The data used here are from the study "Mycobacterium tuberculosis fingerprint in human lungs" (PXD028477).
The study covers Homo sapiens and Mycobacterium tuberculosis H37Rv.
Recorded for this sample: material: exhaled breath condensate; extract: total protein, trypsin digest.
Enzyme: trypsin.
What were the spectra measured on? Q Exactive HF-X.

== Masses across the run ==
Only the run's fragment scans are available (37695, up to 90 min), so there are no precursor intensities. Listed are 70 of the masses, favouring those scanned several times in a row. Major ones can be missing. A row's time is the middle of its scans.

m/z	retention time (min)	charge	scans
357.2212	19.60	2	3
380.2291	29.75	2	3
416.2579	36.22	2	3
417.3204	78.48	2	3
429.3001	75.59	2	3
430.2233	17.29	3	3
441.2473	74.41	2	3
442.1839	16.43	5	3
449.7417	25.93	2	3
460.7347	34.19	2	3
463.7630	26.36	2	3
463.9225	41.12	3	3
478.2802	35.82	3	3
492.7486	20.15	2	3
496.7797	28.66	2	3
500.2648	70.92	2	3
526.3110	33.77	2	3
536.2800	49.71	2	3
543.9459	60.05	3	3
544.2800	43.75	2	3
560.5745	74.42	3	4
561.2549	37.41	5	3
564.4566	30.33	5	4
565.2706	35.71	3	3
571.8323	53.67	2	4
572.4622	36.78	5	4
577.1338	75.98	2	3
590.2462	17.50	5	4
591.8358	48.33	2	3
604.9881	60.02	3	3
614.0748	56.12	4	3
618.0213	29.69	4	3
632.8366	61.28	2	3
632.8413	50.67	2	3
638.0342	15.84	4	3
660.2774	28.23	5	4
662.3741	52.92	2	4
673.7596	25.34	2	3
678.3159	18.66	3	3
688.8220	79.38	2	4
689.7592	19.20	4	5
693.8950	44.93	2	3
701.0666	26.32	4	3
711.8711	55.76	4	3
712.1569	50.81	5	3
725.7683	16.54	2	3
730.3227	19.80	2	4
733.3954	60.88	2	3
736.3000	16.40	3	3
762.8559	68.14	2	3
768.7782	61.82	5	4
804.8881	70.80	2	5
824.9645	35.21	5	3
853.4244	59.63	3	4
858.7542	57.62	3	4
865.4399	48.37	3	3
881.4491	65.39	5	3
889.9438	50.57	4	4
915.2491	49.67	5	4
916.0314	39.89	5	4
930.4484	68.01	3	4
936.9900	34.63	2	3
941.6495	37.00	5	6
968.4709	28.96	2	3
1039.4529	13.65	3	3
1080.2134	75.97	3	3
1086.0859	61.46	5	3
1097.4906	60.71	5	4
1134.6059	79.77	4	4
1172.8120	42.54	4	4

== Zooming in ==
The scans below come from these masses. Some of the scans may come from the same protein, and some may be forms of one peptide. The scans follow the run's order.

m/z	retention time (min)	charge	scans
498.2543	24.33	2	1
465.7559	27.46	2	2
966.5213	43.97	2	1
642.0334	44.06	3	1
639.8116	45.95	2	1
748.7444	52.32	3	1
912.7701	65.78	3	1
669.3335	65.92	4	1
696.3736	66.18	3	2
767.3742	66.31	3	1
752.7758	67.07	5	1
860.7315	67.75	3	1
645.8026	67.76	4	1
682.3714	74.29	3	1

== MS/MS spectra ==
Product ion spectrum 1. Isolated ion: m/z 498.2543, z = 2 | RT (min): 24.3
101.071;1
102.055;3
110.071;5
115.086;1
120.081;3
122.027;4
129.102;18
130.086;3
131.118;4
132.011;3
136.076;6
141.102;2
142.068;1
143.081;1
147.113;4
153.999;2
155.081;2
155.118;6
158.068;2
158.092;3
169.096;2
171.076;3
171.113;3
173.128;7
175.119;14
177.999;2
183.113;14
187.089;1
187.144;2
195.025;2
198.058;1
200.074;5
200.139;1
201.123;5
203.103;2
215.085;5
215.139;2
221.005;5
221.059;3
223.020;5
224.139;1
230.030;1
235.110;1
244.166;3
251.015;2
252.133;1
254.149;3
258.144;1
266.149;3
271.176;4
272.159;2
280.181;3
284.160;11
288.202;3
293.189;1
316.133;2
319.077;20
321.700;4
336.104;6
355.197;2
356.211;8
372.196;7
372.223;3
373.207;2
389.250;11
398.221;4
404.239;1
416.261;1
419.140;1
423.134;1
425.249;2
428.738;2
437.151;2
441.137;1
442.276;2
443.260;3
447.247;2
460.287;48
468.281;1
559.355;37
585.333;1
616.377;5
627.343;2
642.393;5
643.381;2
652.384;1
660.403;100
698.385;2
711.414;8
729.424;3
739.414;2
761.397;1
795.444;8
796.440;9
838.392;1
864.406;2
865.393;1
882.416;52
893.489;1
Leading candidate: LC[+119.0041]TVATLR, 0.90
From: Albumin (ALB, P02768)
Peak labels:
- 158.09: y1-NH3
- 171.11: internal VA
- 173.13: internal TV-CO
- 175.12: y1
- 183.11: internal TV-H2O
- 187.14: internal TL-CO
- 201.12: internal TV
- 215.14: internal TL
- 254.15: internal TVA-H2O
- 271.18: y2-NH3
- 272.16: internal TVA
- 280.18: y5 2+
- 288.20: y2
- 321.70: y6-H2O 2+
- 336.10: b2
- 372.22: y3-NH3
- 373.21: internal TVAT
- 389.25: y3
- 419.14: b3-H2O
- 423.13: internal C[+119.0041]TV
- 437.15: b3
- 442.28: y4-H2O
- 443.26: y4-NH3
- 460.29: y4
- 559.36: y5
- 642.39: y6-H2O
- 643.38: y6-NH3
- 660.40: y6
- 864.41: y7-H2O
- 865.39: y7-NH3
- 882.42: y7

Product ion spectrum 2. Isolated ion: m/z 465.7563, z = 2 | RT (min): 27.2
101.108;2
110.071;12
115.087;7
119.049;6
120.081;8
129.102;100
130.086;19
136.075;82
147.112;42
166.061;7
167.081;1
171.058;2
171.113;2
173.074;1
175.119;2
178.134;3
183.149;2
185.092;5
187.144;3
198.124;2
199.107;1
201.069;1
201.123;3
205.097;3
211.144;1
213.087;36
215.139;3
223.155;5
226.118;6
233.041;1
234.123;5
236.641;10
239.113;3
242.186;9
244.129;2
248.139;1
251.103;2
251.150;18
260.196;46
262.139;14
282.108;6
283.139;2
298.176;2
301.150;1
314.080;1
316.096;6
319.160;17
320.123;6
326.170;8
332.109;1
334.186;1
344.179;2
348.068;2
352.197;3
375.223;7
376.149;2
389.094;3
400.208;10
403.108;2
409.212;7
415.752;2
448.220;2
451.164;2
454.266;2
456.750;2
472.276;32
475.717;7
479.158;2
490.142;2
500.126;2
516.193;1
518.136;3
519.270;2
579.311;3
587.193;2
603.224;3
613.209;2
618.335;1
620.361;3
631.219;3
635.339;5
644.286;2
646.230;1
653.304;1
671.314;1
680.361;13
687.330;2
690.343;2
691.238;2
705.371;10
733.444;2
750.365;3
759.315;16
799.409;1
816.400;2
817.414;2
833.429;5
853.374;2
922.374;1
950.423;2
Leading candidate: LHTLFGDK, 0.99
From: Albumin (ALB, P02768)
Peak labels:
- 101.11: imm. K
- 110.07: imm. H
- 120.08: imm. F
- 129.10: y1-H2O
- 130.09: y1-NH3
- 147.11: y1
- 223.16: a2
- 244.13: y2-H2O
- 251.15: b2
- 262.14: y2
- 301.15: y3-H2O
- 319.16: y3
- 320.12: internal FGD
- 334.19: b3-H2O
- 352.20: b3
- 400.21: y7-H2O 2+
- 409.21: y7 2+
- 448.22: y4-H2O
- 456.75: prec-H2O 2+
- 579.31: y5
- 680.36: y6
- 799.41: y7-H2O
- 817.41: y7

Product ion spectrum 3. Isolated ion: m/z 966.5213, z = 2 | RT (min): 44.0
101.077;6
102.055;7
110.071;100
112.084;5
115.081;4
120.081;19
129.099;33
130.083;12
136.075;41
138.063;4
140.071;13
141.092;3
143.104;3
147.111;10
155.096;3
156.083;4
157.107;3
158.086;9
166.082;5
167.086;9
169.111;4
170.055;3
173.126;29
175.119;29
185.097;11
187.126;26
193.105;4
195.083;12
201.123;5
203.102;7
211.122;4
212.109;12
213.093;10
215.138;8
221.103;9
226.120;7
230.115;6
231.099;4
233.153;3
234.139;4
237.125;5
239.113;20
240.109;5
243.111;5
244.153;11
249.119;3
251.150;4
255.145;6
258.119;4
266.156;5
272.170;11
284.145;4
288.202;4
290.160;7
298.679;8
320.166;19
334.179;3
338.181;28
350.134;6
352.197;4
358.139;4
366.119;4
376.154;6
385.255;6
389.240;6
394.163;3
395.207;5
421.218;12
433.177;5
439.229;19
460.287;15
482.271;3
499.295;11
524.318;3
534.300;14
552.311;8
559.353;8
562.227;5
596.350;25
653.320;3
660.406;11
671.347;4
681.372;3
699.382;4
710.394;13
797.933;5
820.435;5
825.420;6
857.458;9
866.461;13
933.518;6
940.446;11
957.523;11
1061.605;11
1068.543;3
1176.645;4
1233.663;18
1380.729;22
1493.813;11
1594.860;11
Compared with scan 1, this peptide measures about 936.53 Da heavier. Recurring here: scan 1's y1, y2, y4, y5 and y6.
Leading candidate: SLHTLFGDKLC[+57.0215]TVATLR, 0.99
From: Albumin (ALB, P02768)
Peak labels:
- 110.07: imm. H
- 120.08: imm. F
- 157.11: y1-H2O
- 173.13: a2
- 175.12: y1
- 201.12: b2
- 215.14: internal TL
- 221.10: internal HT-H2O
- 239.11: internal HT
- 251.15: internal LH
- 288.20: y2
- 320.17: b3-H2O
- 338.18: b3
- 352.20: internal LHT
- 421.22: b4-H2O
- 439.23: b4
- 460.29: y4
- 524.32: a5
- 534.30: b5-H2O
- 552.31: b5
- 559.35: y5
- 660.41: y6
- 681.37: b6-H2O
- 699.38: b6
- 797.93: y14 2+
- 820.44: y7
- 857.46: y15-H2O 2+
- 866.46: y15 2+
- 933.52: y8
- 957.52: prec-H2O 2+
- 1061.61: y9
- 1176.65: y10
- 1233.66: y11
- 1380.73: y12
- 1493.81: y13
- 1594.86: y14

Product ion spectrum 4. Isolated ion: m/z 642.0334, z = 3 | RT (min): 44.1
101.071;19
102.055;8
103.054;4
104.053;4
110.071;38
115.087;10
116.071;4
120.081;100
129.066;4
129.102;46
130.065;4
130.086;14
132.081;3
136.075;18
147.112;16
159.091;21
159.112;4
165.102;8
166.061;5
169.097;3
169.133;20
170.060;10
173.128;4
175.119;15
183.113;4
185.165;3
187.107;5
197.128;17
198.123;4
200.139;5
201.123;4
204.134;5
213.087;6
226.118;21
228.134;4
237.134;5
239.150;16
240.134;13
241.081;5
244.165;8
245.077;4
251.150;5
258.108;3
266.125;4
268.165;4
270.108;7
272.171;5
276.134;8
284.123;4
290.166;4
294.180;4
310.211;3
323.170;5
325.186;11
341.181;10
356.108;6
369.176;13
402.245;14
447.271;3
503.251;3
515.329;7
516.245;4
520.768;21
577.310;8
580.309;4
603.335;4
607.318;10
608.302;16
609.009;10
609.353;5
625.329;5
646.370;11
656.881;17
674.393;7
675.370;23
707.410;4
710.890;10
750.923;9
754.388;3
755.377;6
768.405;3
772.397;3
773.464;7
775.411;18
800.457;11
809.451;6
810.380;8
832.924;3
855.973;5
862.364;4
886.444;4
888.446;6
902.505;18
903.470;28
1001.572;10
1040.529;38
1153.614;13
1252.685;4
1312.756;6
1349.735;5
Leading candidate: VPQVSTPTLVEVSRNLGK, 0.99
From: Albumin (ALB, P02768)
Peak labels:
- 101.07: imm. Q
- 102.06: imm. E
- 129.10: y1-H2O
- 130.09: y1-NH3
- 147.11: y1
- 159.11: y3 2+
- 169.13: a2
- 187.11: y2-NH3
- 197.13: b2
- 204.13: y2
- 325.19: b3
- 609.01: y17 3+
- 656.88: y12 2+
- 674.39: y6
- 707.41: y13 2+
- 750.92: y14 2+
- 773.46: y7
- 800.46: y15 2+
- 855.97: y16-NH3 2+
- 902.51: y8
- 1001.57: y9
- 1312.76: y12
Probable co-eluting peptide: QKPDGVFQEDAPVIHQEMIGGLR/4 at m/z 641.83, with y1 175.12, y4 402.25, y5 515.33, b6 625.33, y6 646.37, b7 772.40, y7 775.41, y8 903.47, y9 1040.53, y10 1153.61, y11 1252.69, y12 1349.74

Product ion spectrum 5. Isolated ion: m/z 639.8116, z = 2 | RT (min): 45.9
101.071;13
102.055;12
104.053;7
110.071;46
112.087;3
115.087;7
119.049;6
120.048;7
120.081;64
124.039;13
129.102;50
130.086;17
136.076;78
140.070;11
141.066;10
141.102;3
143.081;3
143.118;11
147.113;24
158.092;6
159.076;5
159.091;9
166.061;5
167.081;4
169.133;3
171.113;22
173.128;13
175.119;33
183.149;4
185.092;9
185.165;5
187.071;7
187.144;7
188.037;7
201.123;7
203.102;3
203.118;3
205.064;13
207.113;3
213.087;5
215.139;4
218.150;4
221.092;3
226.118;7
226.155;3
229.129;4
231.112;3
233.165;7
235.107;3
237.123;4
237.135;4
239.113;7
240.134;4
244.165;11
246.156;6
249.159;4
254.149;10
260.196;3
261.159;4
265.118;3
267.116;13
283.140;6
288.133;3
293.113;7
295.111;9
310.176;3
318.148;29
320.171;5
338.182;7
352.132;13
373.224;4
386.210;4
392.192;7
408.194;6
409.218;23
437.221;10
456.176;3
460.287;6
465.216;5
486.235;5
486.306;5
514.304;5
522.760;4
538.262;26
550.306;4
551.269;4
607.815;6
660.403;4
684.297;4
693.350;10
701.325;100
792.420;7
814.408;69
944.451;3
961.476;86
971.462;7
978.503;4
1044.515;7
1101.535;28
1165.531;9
Leading candidate: LGM[+15.9949]FLYEYAR, 0.99
From: Albumin (ALB, P02768)
Peak labels:
- 102.06: imm. E
- 104.05: imm. M
- 112.09: imm. R-NH3
- 120.08: imm. F
- 136.08: imm. Y
- 143.12: a2
- 158.09: y1-NH3
- 171.11: b2
- 175.12: y1
- 205.06: internal GM[+15.9949]
- 207.11: internal YA-CO
- 229.13: y2-NH3
- 233.17: internal FL-CO
- 235.11: internal YA
- 246.16: y2
- 254.15: b3-CH4SO
- 261.16: internal FL
- 265.12: internal YE-CO
- 267.12: internal M[+15.9949]F-CO
- 293.11: internal YE
- 295.11: internal M[+15.9949]F
- 318.15: b3
- 352.13: internal GM[+15.9949]F
- 392.19: y3-NH3
- 408.19: internal M[+15.9949]FL
- 409.22: y3
- 437.22: a4
- 456.18: internal YEY
- 465.22: b4
- 514.30: b5-CH4SO
- 538.26: y4
- 607.82: prec-CH4SO 2+
- 684.30: y5-NH3
- 701.33: y5
- 814.41: y6
- 944.45: y7-NH3
- 961.48: y7
- 1044.52: y8-CH4SO
- 1101.54: y9-CH4SO
- 1165.53: y9

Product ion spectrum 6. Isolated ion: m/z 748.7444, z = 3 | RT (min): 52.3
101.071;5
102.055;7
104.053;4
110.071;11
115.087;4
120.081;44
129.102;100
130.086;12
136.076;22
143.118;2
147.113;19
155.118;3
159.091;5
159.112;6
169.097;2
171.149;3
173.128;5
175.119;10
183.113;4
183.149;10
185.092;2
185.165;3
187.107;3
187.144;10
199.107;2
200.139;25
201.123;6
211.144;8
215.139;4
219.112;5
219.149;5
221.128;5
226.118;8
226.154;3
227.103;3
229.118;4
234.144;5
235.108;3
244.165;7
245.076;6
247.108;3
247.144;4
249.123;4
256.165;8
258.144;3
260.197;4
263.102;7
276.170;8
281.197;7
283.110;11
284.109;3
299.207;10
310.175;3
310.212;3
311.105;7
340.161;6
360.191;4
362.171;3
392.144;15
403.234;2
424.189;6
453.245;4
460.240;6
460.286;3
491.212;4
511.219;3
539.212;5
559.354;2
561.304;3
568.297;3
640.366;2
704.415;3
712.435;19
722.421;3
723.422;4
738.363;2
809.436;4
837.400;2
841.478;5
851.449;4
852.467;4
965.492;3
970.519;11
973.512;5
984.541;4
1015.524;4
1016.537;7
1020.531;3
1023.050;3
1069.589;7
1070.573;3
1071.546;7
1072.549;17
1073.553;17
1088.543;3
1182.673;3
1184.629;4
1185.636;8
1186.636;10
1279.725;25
Leading candidate: AKVFDEFKPLVEEPQNLIK, 0.99
From: Albumin (ALB, P02768)
Peak labels:
- 101.07: imm. Q
- 102.06: imm. E
- 120.08: imm. F
- 129.10: y1-H2O
- 130.09: y1-NH3
- 147.11: y1
- 183.11: b2-NH3
- 187.14: y3 2+
- 200.14: b2
- 244.17: y4 2+
- 260.20: y2
- 281.20: b3-H2O
- 299.21: b3
- 310.21: internal PLV
- 340.16: internal PQN
- 362.17: internal VFD
- 392.14: internal FDE
- 453.25: internal PQNL
- 491.21: internal VFDE
- 539.21: internal FDEF
- 561.30: b5
- 568.30: internal PLVEE
- 640.37: y11 2+
- 704.42: y12 2+
- 712.44: y6
- 841.48: y7
- 970.52: y8
- 973.51: y16 2+
- 1023.05: y17 2+
- 1069.59: y9
- 1182.67: y10
- 1279.73: y11

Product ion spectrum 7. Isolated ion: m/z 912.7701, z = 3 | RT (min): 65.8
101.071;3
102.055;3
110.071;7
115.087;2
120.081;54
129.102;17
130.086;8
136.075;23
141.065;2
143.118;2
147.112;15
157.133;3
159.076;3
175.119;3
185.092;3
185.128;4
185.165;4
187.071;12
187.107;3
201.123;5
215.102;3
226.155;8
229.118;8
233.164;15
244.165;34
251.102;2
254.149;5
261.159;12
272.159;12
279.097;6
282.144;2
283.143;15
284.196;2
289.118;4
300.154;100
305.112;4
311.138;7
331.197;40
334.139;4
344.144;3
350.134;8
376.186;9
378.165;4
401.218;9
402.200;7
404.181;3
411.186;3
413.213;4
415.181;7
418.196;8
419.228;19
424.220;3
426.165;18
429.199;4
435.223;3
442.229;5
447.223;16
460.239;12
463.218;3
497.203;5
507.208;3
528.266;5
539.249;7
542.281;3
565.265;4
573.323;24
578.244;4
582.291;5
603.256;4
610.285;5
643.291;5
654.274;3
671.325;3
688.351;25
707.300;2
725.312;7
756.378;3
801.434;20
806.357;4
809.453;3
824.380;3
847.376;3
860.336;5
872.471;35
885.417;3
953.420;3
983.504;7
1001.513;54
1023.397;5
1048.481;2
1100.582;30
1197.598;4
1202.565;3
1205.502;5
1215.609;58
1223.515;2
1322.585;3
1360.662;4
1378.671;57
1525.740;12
Leading candidate: RMPC[+57.0215]AEDYLSVVLNQLC[+119.0041]VLHEK, 0.40
From: Albumin (ALB, P02768), if the peptide is right
Peak labels:
- 101.07: imm. Q
- 102.06: imm. E
- 110.07: imm. H
- 129.10: y1-H2O
- 130.09: y1-NH3
- 136.08: imm. Y
- 147.11: y1
- 413.21: y3
- 603.26: b10-H2O 2+
- 847.38: y6
- 860.34: b7
- 1023.40: b8
- 1202.57: y9
- 1205.50: b10-H2O
- 1223.52: b10
- 1322.59: b11

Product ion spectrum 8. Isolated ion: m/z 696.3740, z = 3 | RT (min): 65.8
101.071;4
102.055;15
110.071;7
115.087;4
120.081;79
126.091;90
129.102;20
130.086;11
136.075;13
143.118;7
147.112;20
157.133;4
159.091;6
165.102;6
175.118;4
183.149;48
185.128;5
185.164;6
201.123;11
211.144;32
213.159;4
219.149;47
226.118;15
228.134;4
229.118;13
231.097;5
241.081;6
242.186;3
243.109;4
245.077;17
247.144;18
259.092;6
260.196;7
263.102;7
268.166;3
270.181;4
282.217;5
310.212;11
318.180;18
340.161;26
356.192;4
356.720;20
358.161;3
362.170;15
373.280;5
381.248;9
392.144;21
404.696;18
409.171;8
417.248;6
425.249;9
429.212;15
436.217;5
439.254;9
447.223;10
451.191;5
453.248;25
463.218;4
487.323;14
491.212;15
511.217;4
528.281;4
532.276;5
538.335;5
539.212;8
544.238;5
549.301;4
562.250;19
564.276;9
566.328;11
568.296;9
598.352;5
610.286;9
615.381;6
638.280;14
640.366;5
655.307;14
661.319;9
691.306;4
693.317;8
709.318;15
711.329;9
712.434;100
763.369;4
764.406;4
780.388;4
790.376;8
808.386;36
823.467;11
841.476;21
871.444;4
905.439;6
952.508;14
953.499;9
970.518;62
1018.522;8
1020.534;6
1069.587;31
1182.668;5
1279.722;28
Compared with scan 6, this peptide measures about 157.11 Da lighter. Shared peaks include scan 6's y2, y6, y7, y8, y9, y10, y11 and y11 2+.
Leading candidate: VFDEFK[+42.0106]PLVEEPQNLIK, 0.90
From: Albumin (ALB, P02768)
Peak labels:
- 101.07: imm. Q
- 102.06: imm. E
- 120.08: imm. F
- 126.09: imm. K(ac)-NH3
- 129.10: y1-H2O
- 130.09: y1-NH3
- 143.12: imm. K(ac)
- 147.11: y1
- 183.15: internal PL-CO
- 185.16: internal LV-CO
- 201.12: internal VE-CO
- 211.14: internal PL
- 213.16: internal LV
- 219.15: a2
- 226.12: internal PQ
- 228.13: internal NL
- 229.12: internal VE
- 231.10: internal EE-CO
- 241.08: internal EE-H2O
- 242.19: y2-H2O
- 243.11: internal QN
- 245.08: internal DE
- 247.14: b2
- 259.09: internal EE
- 260.20: y2
- 263.10: internal FD
- 268.17: internal K[+42.0106]P
- 310.21: internal PLV
- 318.18: internal FK[+42.0106]
- 340.16: internal PQN
- 356.19: internal QNL
- 356.72: y6 2+
- 358.16: internal VEE
- 362.17: b3
- 373.28: y3
- 381.25: internal K[+42.0106]PL
- 392.14: internal FDE
- 404.70: b6 2+
- 429.21: internal EFK[+42.0106]-H2O
- 439.25: internal PLVE
- 447.22: internal EFK[+42.0106]
- 453.25: internal PQNL
- 463.22: a4
- 487.32: y4
- 491.21: b4
- 539.21: internal FDEF
- 562.25: internal DEFK[+42.0106]
- 566.33: internal PQNLI
- 568.30: internal PLVEE
- 598.35: y5-NH3
- 610.29: a5
- 615.38: y5
- 638.28: b5
- 640.37: y11 2+
- 712.43: y6
- 780.39: a6
- 790.38: b6-H2O
- 808.39: b6
- 823.47: y7-H2O
- 841.48: y7
- 905.44: b7
- 952.51: y8-H2O
- 953.50: y8-NH3
- 970.52: y8
- 1018.52: b8
- 1069.59: y9
- 1182.67: y10
- 1279.72: y11

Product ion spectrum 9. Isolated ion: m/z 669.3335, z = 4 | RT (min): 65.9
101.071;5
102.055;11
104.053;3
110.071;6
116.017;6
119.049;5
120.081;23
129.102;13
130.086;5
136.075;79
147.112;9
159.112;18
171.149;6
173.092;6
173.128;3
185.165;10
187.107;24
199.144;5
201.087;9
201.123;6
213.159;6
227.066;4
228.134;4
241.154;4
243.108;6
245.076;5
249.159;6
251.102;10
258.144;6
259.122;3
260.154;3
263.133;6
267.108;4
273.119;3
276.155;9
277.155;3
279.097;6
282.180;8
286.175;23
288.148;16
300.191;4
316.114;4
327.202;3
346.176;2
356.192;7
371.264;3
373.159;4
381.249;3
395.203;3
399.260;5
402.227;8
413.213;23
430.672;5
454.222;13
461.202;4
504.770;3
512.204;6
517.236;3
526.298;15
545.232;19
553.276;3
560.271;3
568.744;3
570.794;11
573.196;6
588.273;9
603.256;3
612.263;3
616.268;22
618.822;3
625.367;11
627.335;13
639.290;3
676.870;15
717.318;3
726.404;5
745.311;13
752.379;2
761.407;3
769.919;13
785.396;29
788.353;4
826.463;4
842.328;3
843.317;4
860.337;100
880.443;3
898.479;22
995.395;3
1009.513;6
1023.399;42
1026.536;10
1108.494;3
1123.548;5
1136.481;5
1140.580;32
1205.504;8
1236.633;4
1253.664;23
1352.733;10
Leading candidate: RMPC[+57.0215]AEDYLSVVLNQLC[+57.0215]VLHEK, 0.99
From: Albumin (ALB, P02768)
Peak labels:
- 101.07: imm. Q
- 102.06: imm. E
- 104.05: imm. M
- 110.07: imm. H
- 129.10: y1-H2O
- 130.09: y1-NH3
- 136.08: imm. Y
- 147.11: y1
- 159.11: internal SV-CO
- 171.15: internal VV-CO
- 173.09: internal AE-CO
- 173.13: internal LS-CO
- 185.17: internal VL-CO
- 187.11: internal SV
- 199.14: internal VV
- 201.09: internal AE
- 201.12: internal LS
- 213.16: internal VL
- 227.07: internal ED-H2O
- 228.13: internal LN
- 243.11: internal NQ
- 245.08: internal ED
- 249.16: internal YL-CO
- 251.10: internal DY-CO
- 258.14: y2-H2O
- 260.15: a2
- 267.11: internal HE
- 273.12: b4 2+
- 276.16: y2
- 277.16: internal YL
- 279.10: internal DY
- 282.18: internal LSV-H2O
- 286.18: internal SVV
- 288.15: b2
- 300.19: internal LSV
- 316.11: internal AED
- 327.20: internal VLN
- 356.19: internal LNQ
- 373.16: b6 2+
- 395.20: y3-H2O
- 399.26: internal LSVV
- 413.21: y3
- 430.67: b7 2+
- 504.77: y8-H2O 2+
- 512.20: b8 2+
- 517.24: a4
- 526.30: y4
- 545.23: b4
- 568.74: b9 2+
- 570.79: y9 2+
- 573.20: internal PC[+57.0215]AED
- 588.27: a5
- 603.26: b10-H2O 2+
- 612.26: b10 2+
- 616.27: b5
- 618.82: y10-NH3 2+
- 625.37: y5
- 627.34: y10 2+
- 676.87: y11 2+
- 717.32: a6
- 726.40: y12 2+
- 745.31: b6
- 761.41: y13-NH3 2+
- 769.92: y13 2+
- 785.40: y6
- 826.46: y14 2+
- 842.33: b7-H2O
- 843.32: b7-NH3
- 860.34: b7
- 898.48: y7
- 1009.51: y8-NH3
- 1023.40: b8
- 1026.54: y8
- 1108.49: a9
- 1123.55: y9-NH3
- 1136.48: b9
- 1140.58: y9
- 1205.50: b10-H2O
- 1236.63: y10-NH3
- 1253.66: y10
- 1352.73: y11

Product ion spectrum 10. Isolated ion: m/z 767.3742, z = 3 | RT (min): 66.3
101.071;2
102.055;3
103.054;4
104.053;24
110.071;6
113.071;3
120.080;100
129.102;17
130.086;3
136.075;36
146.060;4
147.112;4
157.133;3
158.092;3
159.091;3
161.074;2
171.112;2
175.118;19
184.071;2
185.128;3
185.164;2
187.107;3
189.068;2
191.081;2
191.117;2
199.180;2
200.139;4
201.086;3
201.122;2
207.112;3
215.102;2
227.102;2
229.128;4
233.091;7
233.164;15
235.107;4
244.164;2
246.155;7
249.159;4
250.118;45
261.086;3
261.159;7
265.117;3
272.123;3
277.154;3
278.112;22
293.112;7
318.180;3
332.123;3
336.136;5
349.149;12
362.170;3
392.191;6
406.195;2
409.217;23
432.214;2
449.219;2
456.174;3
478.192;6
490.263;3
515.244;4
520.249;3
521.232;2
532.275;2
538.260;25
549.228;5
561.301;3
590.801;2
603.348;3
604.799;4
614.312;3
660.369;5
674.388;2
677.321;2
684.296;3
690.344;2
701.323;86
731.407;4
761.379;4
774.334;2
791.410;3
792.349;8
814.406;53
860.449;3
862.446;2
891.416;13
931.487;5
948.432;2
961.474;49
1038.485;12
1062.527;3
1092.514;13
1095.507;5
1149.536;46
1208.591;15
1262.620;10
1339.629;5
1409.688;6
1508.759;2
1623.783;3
Compared with scan 5, this peptide measures about 1021.49 Da heavier. The peaks in common include that scan's y1, y2, y3, y4, y5, y6 and y7. Moved by the same mass: scan 5's b3 to 1339.63 (b12 here).
Leading candidate: NYAEAKDVFLGMFLYEYAR, 0.99
From: Albumin (ALB, P02768)
Peak labels:
- 102.06: imm. E
- 104.05: imm. M
- 120.08: imm. F
- 136.08: imm. Y
- 158.09: y1-NH3
- 161.07: internal GM-CO
- 171.11: internal LG
- 175.12: y1
- 187.11: internal DV-CO
- 189.07: internal GM
- 200.14: internal AK
- 201.09: internal AE
- 207.11: internal YA-CO
- 215.10: internal DV
- 229.13: y2-NH3
- 233.16: internal FL-CO
- 235.11: internal YA
- 246.16: y2
- 249.16: internal LY-CO
- 250.12: a2
- 261.09: b2-NH3
- 261.16: internal FL
- 265.12: internal YE-CO
- 272.12: internal AEA
- 277.15: internal LY
- 278.11: b2
- 293.11: internal YE
- 318.18: internal FLG
- 332.12: b3-NH3
- 336.14: internal GMF
- 349.15: b3
- 362.17: internal DVF
- 392.19: y3-NH3
- 406.20: internal LYE
- 409.22: y3
- 449.22: internal FLGM
- 456.17: internal YEY
- 478.19: b4
- 490.26: internal KDVF
- 520.25: y4-H2O
- 521.23: y4-NH3
- 538.26: y4
- 549.23: b5
- 604.80: b11 2+
- 677.32: b6
- 684.30: y5-NH3
- 701.32: y5
- 774.33: b7-H2O
- 792.35: b7
- 814.41: y6
- 891.42: b8
- 961.47: y7
- 1038.49: b9
- 1092.51: y8
- 1149.54: y9
- 1208.59: b11
- 1262.62: y10
- 1339.63: b12
- 1409.69: y11
- 1508.76: y12
- 1623.78: y13

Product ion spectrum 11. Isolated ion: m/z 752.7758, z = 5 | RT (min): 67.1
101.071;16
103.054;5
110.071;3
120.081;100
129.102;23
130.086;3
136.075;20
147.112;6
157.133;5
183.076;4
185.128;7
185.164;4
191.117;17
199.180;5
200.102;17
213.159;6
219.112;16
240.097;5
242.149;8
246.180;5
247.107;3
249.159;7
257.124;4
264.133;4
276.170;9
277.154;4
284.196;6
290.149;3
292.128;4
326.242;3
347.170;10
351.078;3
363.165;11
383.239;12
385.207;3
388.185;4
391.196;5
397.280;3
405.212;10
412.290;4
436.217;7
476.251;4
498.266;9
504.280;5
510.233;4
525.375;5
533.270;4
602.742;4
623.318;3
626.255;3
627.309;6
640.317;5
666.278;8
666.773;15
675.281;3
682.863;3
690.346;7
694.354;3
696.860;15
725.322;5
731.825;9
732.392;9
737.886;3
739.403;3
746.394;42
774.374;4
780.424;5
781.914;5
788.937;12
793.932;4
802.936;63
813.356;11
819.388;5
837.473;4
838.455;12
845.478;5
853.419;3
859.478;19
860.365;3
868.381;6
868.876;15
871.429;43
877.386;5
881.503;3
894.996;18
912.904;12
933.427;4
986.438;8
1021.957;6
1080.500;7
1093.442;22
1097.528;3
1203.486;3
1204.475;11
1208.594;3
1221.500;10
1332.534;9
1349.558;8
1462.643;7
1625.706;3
Leading candidate: FKDLGEENFKALVLIAFAQYLQQC[+119.0041]PFEDHVK, 0.90
From: Albumin (ALB, P02768)
Peak labels:
- 101.07: imm. Q
- 110.07: imm. H
- 120.08: imm. F
- 129.10: y1-H2O
- 130.09: y1-NH3
- 136.08: imm. Y
- 147.11: y1
- 157.13: internal AL-CO
- 185.13: internal AL
- 185.16: internal LV-CO
- 191.12: internal AF-CO
- 200.10: internal AQ
- 213.16: internal LV
- 219.11: internal AF
- 242.15: internal LQ
- 246.18: y2
- 249.16: internal YL-CO
- 257.12: internal QQ
- 264.13: internal QY-CO
- 276.17: b2
- 277.15: internal YL
- 284.20: internal ALV
- 290.15: internal AFA
- 292.13: internal QY
- 326.24: internal LVL
- 347.17: internal FAQ
- 351.08: internal QC[+119.0041]
- 363.17: internal AQY
- 383.24: y3
- 391.20: b3
- 397.28: internal ALVL
- 405.21: internal QYL
- 412.29: internal KALV
- 436.22: y7 2+
- 476.25: internal AQYL
- 498.27: y4
- 504.28: b4
- 510.23: internal FAQY
- 533.27: internal QYLQ
- 602.74: y9-NH3 2+
- 626.26: internal PFEDH
- 627.31: y5
- 640.32: b11 2+
- 666.28: y10-H2O 2+
- 666.77: y10-NH3 2+
- 675.28: y10 2+
- 690.35: b6
- 696.86: b12 2+
- 725.32: internal PFEDHV
- 731.83: y11 2+
- 737.89: b13-NH3 2+
- 746.39: b13 2+
- 774.37: y6
- 793.93: b14-H2O 2+
- 802.94: b14 2+
- 813.36: y12 2+
- 819.39: b7
- 853.42: y7-H2O
- 859.48: b15 2+
- 868.38: y13-H2O 2+
- 868.88: y13-NH3 2+
- 871.43: y7
- 877.39: y13 2+
- 895.00: b16 2+
- 912.90: y14 2+
- 933.43: b8
- 986.44: y15 2+
- 1021.96: y16 2+
- 1080.50: b9
- 1093.44: y8
- 1203.49: y9-H2O
- 1204.48: y9-NH3
- 1208.59: b10
- 1221.50: y9
- 1332.53: y10-NH3
- 1349.56: y10
- 1462.64: y11
- 1625.71: y12

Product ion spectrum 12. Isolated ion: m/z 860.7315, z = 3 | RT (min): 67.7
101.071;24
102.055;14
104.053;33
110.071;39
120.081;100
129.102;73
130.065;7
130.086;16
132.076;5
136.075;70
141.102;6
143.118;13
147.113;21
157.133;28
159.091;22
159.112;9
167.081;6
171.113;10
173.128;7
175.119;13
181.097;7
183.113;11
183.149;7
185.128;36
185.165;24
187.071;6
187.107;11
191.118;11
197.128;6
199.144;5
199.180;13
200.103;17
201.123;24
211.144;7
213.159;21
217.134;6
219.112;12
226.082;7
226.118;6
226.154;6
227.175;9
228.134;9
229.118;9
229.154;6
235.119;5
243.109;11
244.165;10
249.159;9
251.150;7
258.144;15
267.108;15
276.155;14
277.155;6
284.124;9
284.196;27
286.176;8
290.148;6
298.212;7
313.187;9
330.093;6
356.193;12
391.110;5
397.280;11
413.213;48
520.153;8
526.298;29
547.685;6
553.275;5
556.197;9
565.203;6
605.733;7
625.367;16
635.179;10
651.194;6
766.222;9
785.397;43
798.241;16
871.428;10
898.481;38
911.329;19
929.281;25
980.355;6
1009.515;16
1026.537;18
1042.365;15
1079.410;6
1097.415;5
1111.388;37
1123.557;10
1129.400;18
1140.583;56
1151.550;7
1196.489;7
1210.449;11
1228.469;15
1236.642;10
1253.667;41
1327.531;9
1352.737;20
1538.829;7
Against scan 9, this peptide measures about 94.13 Da lighter. Recurring here: scan 9's y4, y5, y6, y7, y8, y9, y10 and y11. Shifted by that mass: that scan's b6 to 651.19 (b5 here), b7 to 766.22 (b6 here), b8 to 929.28 (b7 here), b9 to 1042.37 (b8 here).
Leading candidate: MPC[+119.0041]AEDYLSVVLNQLC[+57.0215]VLHEK, 0.80
From: Albumin (ALB, P02768), if the peptide is right
Peak labels:
- 101.07: imm. Q
- 102.06: imm. E
- 104.05: imm. M
- 110.07: imm. H
- 129.10: y1-H2O
- 130.09: y1-NH3
- 136.08: imm. Y
- 147.11: y1
- 159.11: internal SV-CO
- 173.13: internal LS-CO
- 183.11: internal LS-H2O
- 185.17: internal VL-CO
- 187.11: internal SV
- 199.14: internal VV
- 201.12: internal LS
- 213.16: internal VL
- 228.13: internal LN
- 243.11: internal NQ
- 249.16: internal YL-CO
- 251.15: internal LH
- 258.14: y2-H2O
- 267.11: internal HE
- 276.16: y2
- 277.16: internal YL
- 286.18: internal SVV
- 313.19: y5 2+
- 356.19: internal LNQ
- 391.11: internal PC[+119.0041]A
- 413.21: y3
- 520.15: internal PC[+119.0041]AE
- 526.30: y4
- 625.37: y5
- 635.18: internal PC[+119.0041]AED
- 651.19: b5
- 766.22: b6
- 785.40: y6
- 798.24: internal PC[+119.0041]AEDY
- 898.48: y7
- 929.28: b7
- 1009.52: y8-NH3
- 1026.54: y8
- 1042.37: b8
- 1111.39: b9-H2O
- 1123.56: y9-NH3
- 1129.40: b9
- 1140.58: y9
- 1210.45: b10-H2O
- 1228.47: b10
- 1236.64: y10-NH3
- 1253.67: y10
- 1327.53: b11
- 1352.74: y11
- 1538.83: y13

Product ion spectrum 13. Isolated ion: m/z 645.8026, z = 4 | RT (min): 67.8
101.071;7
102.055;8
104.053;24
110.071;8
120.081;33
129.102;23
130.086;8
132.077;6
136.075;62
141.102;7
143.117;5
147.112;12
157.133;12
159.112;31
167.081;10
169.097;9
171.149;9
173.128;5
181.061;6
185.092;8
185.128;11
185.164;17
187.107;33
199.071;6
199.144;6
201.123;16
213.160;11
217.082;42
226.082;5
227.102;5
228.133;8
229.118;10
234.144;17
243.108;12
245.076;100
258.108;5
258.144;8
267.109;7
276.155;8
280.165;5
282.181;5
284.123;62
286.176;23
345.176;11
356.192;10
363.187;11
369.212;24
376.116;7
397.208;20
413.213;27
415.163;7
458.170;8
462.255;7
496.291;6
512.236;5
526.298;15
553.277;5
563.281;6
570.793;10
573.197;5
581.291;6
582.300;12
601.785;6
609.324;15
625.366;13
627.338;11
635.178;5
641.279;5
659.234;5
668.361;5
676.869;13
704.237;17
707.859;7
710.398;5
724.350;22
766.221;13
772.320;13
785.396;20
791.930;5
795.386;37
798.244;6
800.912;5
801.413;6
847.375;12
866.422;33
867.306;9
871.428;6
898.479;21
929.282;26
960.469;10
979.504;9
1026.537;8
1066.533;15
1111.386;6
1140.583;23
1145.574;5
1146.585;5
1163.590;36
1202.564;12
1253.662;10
Against scan 9, the neutral mass is about 94.12 Da lighter. Shared peaks include scan 9's y6, y7, y8, y9, y9 2+, y10, y10 2+ and y11 2+. Shifted by that mass: that scan's b7 to 766.22 (b6 here), b8 to 929.28 (b7 here).
Leading candidate: MPC[+119.0041]AEDYLSVVLNQLC[+57.0215]VLHEK, 0.80
From: Albumin (ALB, P02768), if the peptide is right
Peak labels:
- 101.07: imm. Q
- 102.06: imm. E
- 104.05: imm. M
- 110.07: imm. H
- 129.10: y1-H2O
- 130.09: y1-NH3
- 136.08: imm. Y
- 147.11: y1
- 258.14: y2-H2O
- 276.16: y2
- 286.18: internal SVV
- 356.19: internal LNQ
- 413.21: y3
- 526.30: y4
- 570.79: y9 2+
- 625.37: y5
- 627.34: y10 2+
- 635.18: internal PC[+119.0041]AED
- 668.36: y11-NH3 2+
- 676.87: y11 2+
- 766.22: b6
- 785.40: y6
- 798.24: internal PC[+119.0041]AEDY
- 898.48: y7
- 929.28: b7
- 1026.54: y8
- 1111.39: b9-H2O
- 1140.58: y9
- 1253.66: y10

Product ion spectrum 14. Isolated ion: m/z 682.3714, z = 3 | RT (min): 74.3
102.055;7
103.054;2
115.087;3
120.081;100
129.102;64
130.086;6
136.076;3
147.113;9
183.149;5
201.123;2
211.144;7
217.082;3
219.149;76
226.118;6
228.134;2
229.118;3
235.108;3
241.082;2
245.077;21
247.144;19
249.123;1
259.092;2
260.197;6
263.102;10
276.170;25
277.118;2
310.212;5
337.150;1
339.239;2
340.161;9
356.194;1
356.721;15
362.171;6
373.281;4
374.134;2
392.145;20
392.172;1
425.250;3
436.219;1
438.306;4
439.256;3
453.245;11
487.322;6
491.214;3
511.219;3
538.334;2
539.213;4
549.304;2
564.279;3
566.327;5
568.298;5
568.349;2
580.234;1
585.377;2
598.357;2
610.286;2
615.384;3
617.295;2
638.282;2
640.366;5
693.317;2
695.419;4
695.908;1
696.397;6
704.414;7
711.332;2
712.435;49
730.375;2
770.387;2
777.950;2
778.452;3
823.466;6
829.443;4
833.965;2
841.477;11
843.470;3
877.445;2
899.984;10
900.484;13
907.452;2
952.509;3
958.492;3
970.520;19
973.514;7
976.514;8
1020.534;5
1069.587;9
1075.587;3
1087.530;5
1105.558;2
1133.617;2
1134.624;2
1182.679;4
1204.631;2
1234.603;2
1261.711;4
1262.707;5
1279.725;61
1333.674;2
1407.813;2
Against scan 8, this peptide measures about 42.01 Da lighter. Recurring here: scan 8's y6, y6 2+, y7, y8, y9, y10, y11 and y11 2+. Moved by the same mass: that scan's b8 to 976.51.
Leading candidate: VFDEFKPLVEEPQNLIK, 0.99
From: Albumin (ALB, P02768)
Peak labels:
- 102.06: imm. E
- 120.08: imm. F
- 129.10: y1-H2O
- 130.09: y1-NH3
- 147.11: y1
- 183.15: internal PL-CO
- 201.12: internal VE-CO
- 211.14: internal PL
- 217.08: internal DE-CO
- 219.15: a2
- 226.12: internal PQ
- 228.13: internal NL
- 229.12: internal VE
- 235.11: internal FD-CO
- 241.08: internal EE-H2O
- 245.08: internal DE
- 247.14: b2
- 249.12: internal EF-CO
- 259.09: internal EE
- 260.20: y2
- 263.10: internal FD
- 276.17: internal FK
- 277.12: internal EF
- 310.21: internal PLV
- 339.24: internal KPL
- 340.16: internal PQN
- 356.19: internal QNL
- 356.72: y6 2+
- 362.17: b3
- 373.28: y3
- 374.13: internal FDE-H2O
- 392.15: internal FDE
- 438.31: internal KPLV
- 439.26: internal PLVE
- 453.25: internal PQNL
- 487.32: y4
- 491.21: b4
- 539.21: internal FDEF
- 566.33: internal PQNLI
- 568.30: internal PLVEE
- 598.36: y5-NH3
- 610.29: a5
- 615.38: y5
- 638.28: b5
- 640.37: y11 2+
- 704.41: y12 2+
- 712.44: y6
- 777.95: y13 2+
- 778.45: y13 2+ iso1
- 823.47: y7-H2O
- 841.48: y7
- 899.98: y15 2+
- 900.48: y15 2+ iso1
- 952.51: y8-H2O
- 970.52: y8
- 973.51: y16 2+
- 976.51: b8
- 1069.59: y9
- 1075.59: b9
- 1182.68: y10
- 1204.63: b10
- 1261.71: y11-H2O
- 1262.71: y11-NH3
- 1279.73: y11
- 1333.67: b11
- 1407.81: y12

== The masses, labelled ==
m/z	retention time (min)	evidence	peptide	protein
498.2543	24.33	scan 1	LC[+119.0041]TVATLR	ALB
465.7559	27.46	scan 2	LHTLFGDK	ALB
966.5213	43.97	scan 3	SLHTLFGDKLC[+57.0215]TVATLR	ALB
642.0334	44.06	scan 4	VPQVSTPTLVEVSRNLGK	ALB
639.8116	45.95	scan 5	LGM[+15.9949]FLYEYAR	ALB
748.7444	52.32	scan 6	AKVFDEFKPLVEEPQNLIK	ALB
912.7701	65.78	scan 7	RMPC[+57.0215]AEDYLSVVLNQLC[+119.0041]VLHEK (only a guess)	ALB, if the peptide is right
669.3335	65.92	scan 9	RMPC[+57.0215]AEDYLSVVLNQLC[+57.0215]VLHEK	ALB
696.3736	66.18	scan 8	VFDEFK[+42.0106]PLVEEPQNLIK	ALB
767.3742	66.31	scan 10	NYAEAKDVFLGMFLYEYAR	ALB
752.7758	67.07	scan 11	FKDLGEENFKALVLIAFAQYLQQC[+119.0041]PFEDHVK	ALB
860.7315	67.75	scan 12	MPC[+119.0041]AEDYLSVVLNQLC[+57.0215]VLHEK (uncertain)	ALB, if the peptide is right
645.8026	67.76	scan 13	MPC[+119.0041]AEDYLSVVLNQLC[+57.0215]VLHEK (uncertain)	ALB, if the peptide is right
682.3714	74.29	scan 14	VFDEFKPLVEEPQNLIK	ALB

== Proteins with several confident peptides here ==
- Scans 1, 2, 3, 4, 5, 6, 8, 9, 10, 11 and 14: 10 peptides of Albumin (ALB, P02768). These scans cover residues 35-65, 89-105, 342-360, 395-413, 439-456 and 469-490 of its 609 residues. Scans 7, 12 and 13 may belong here too.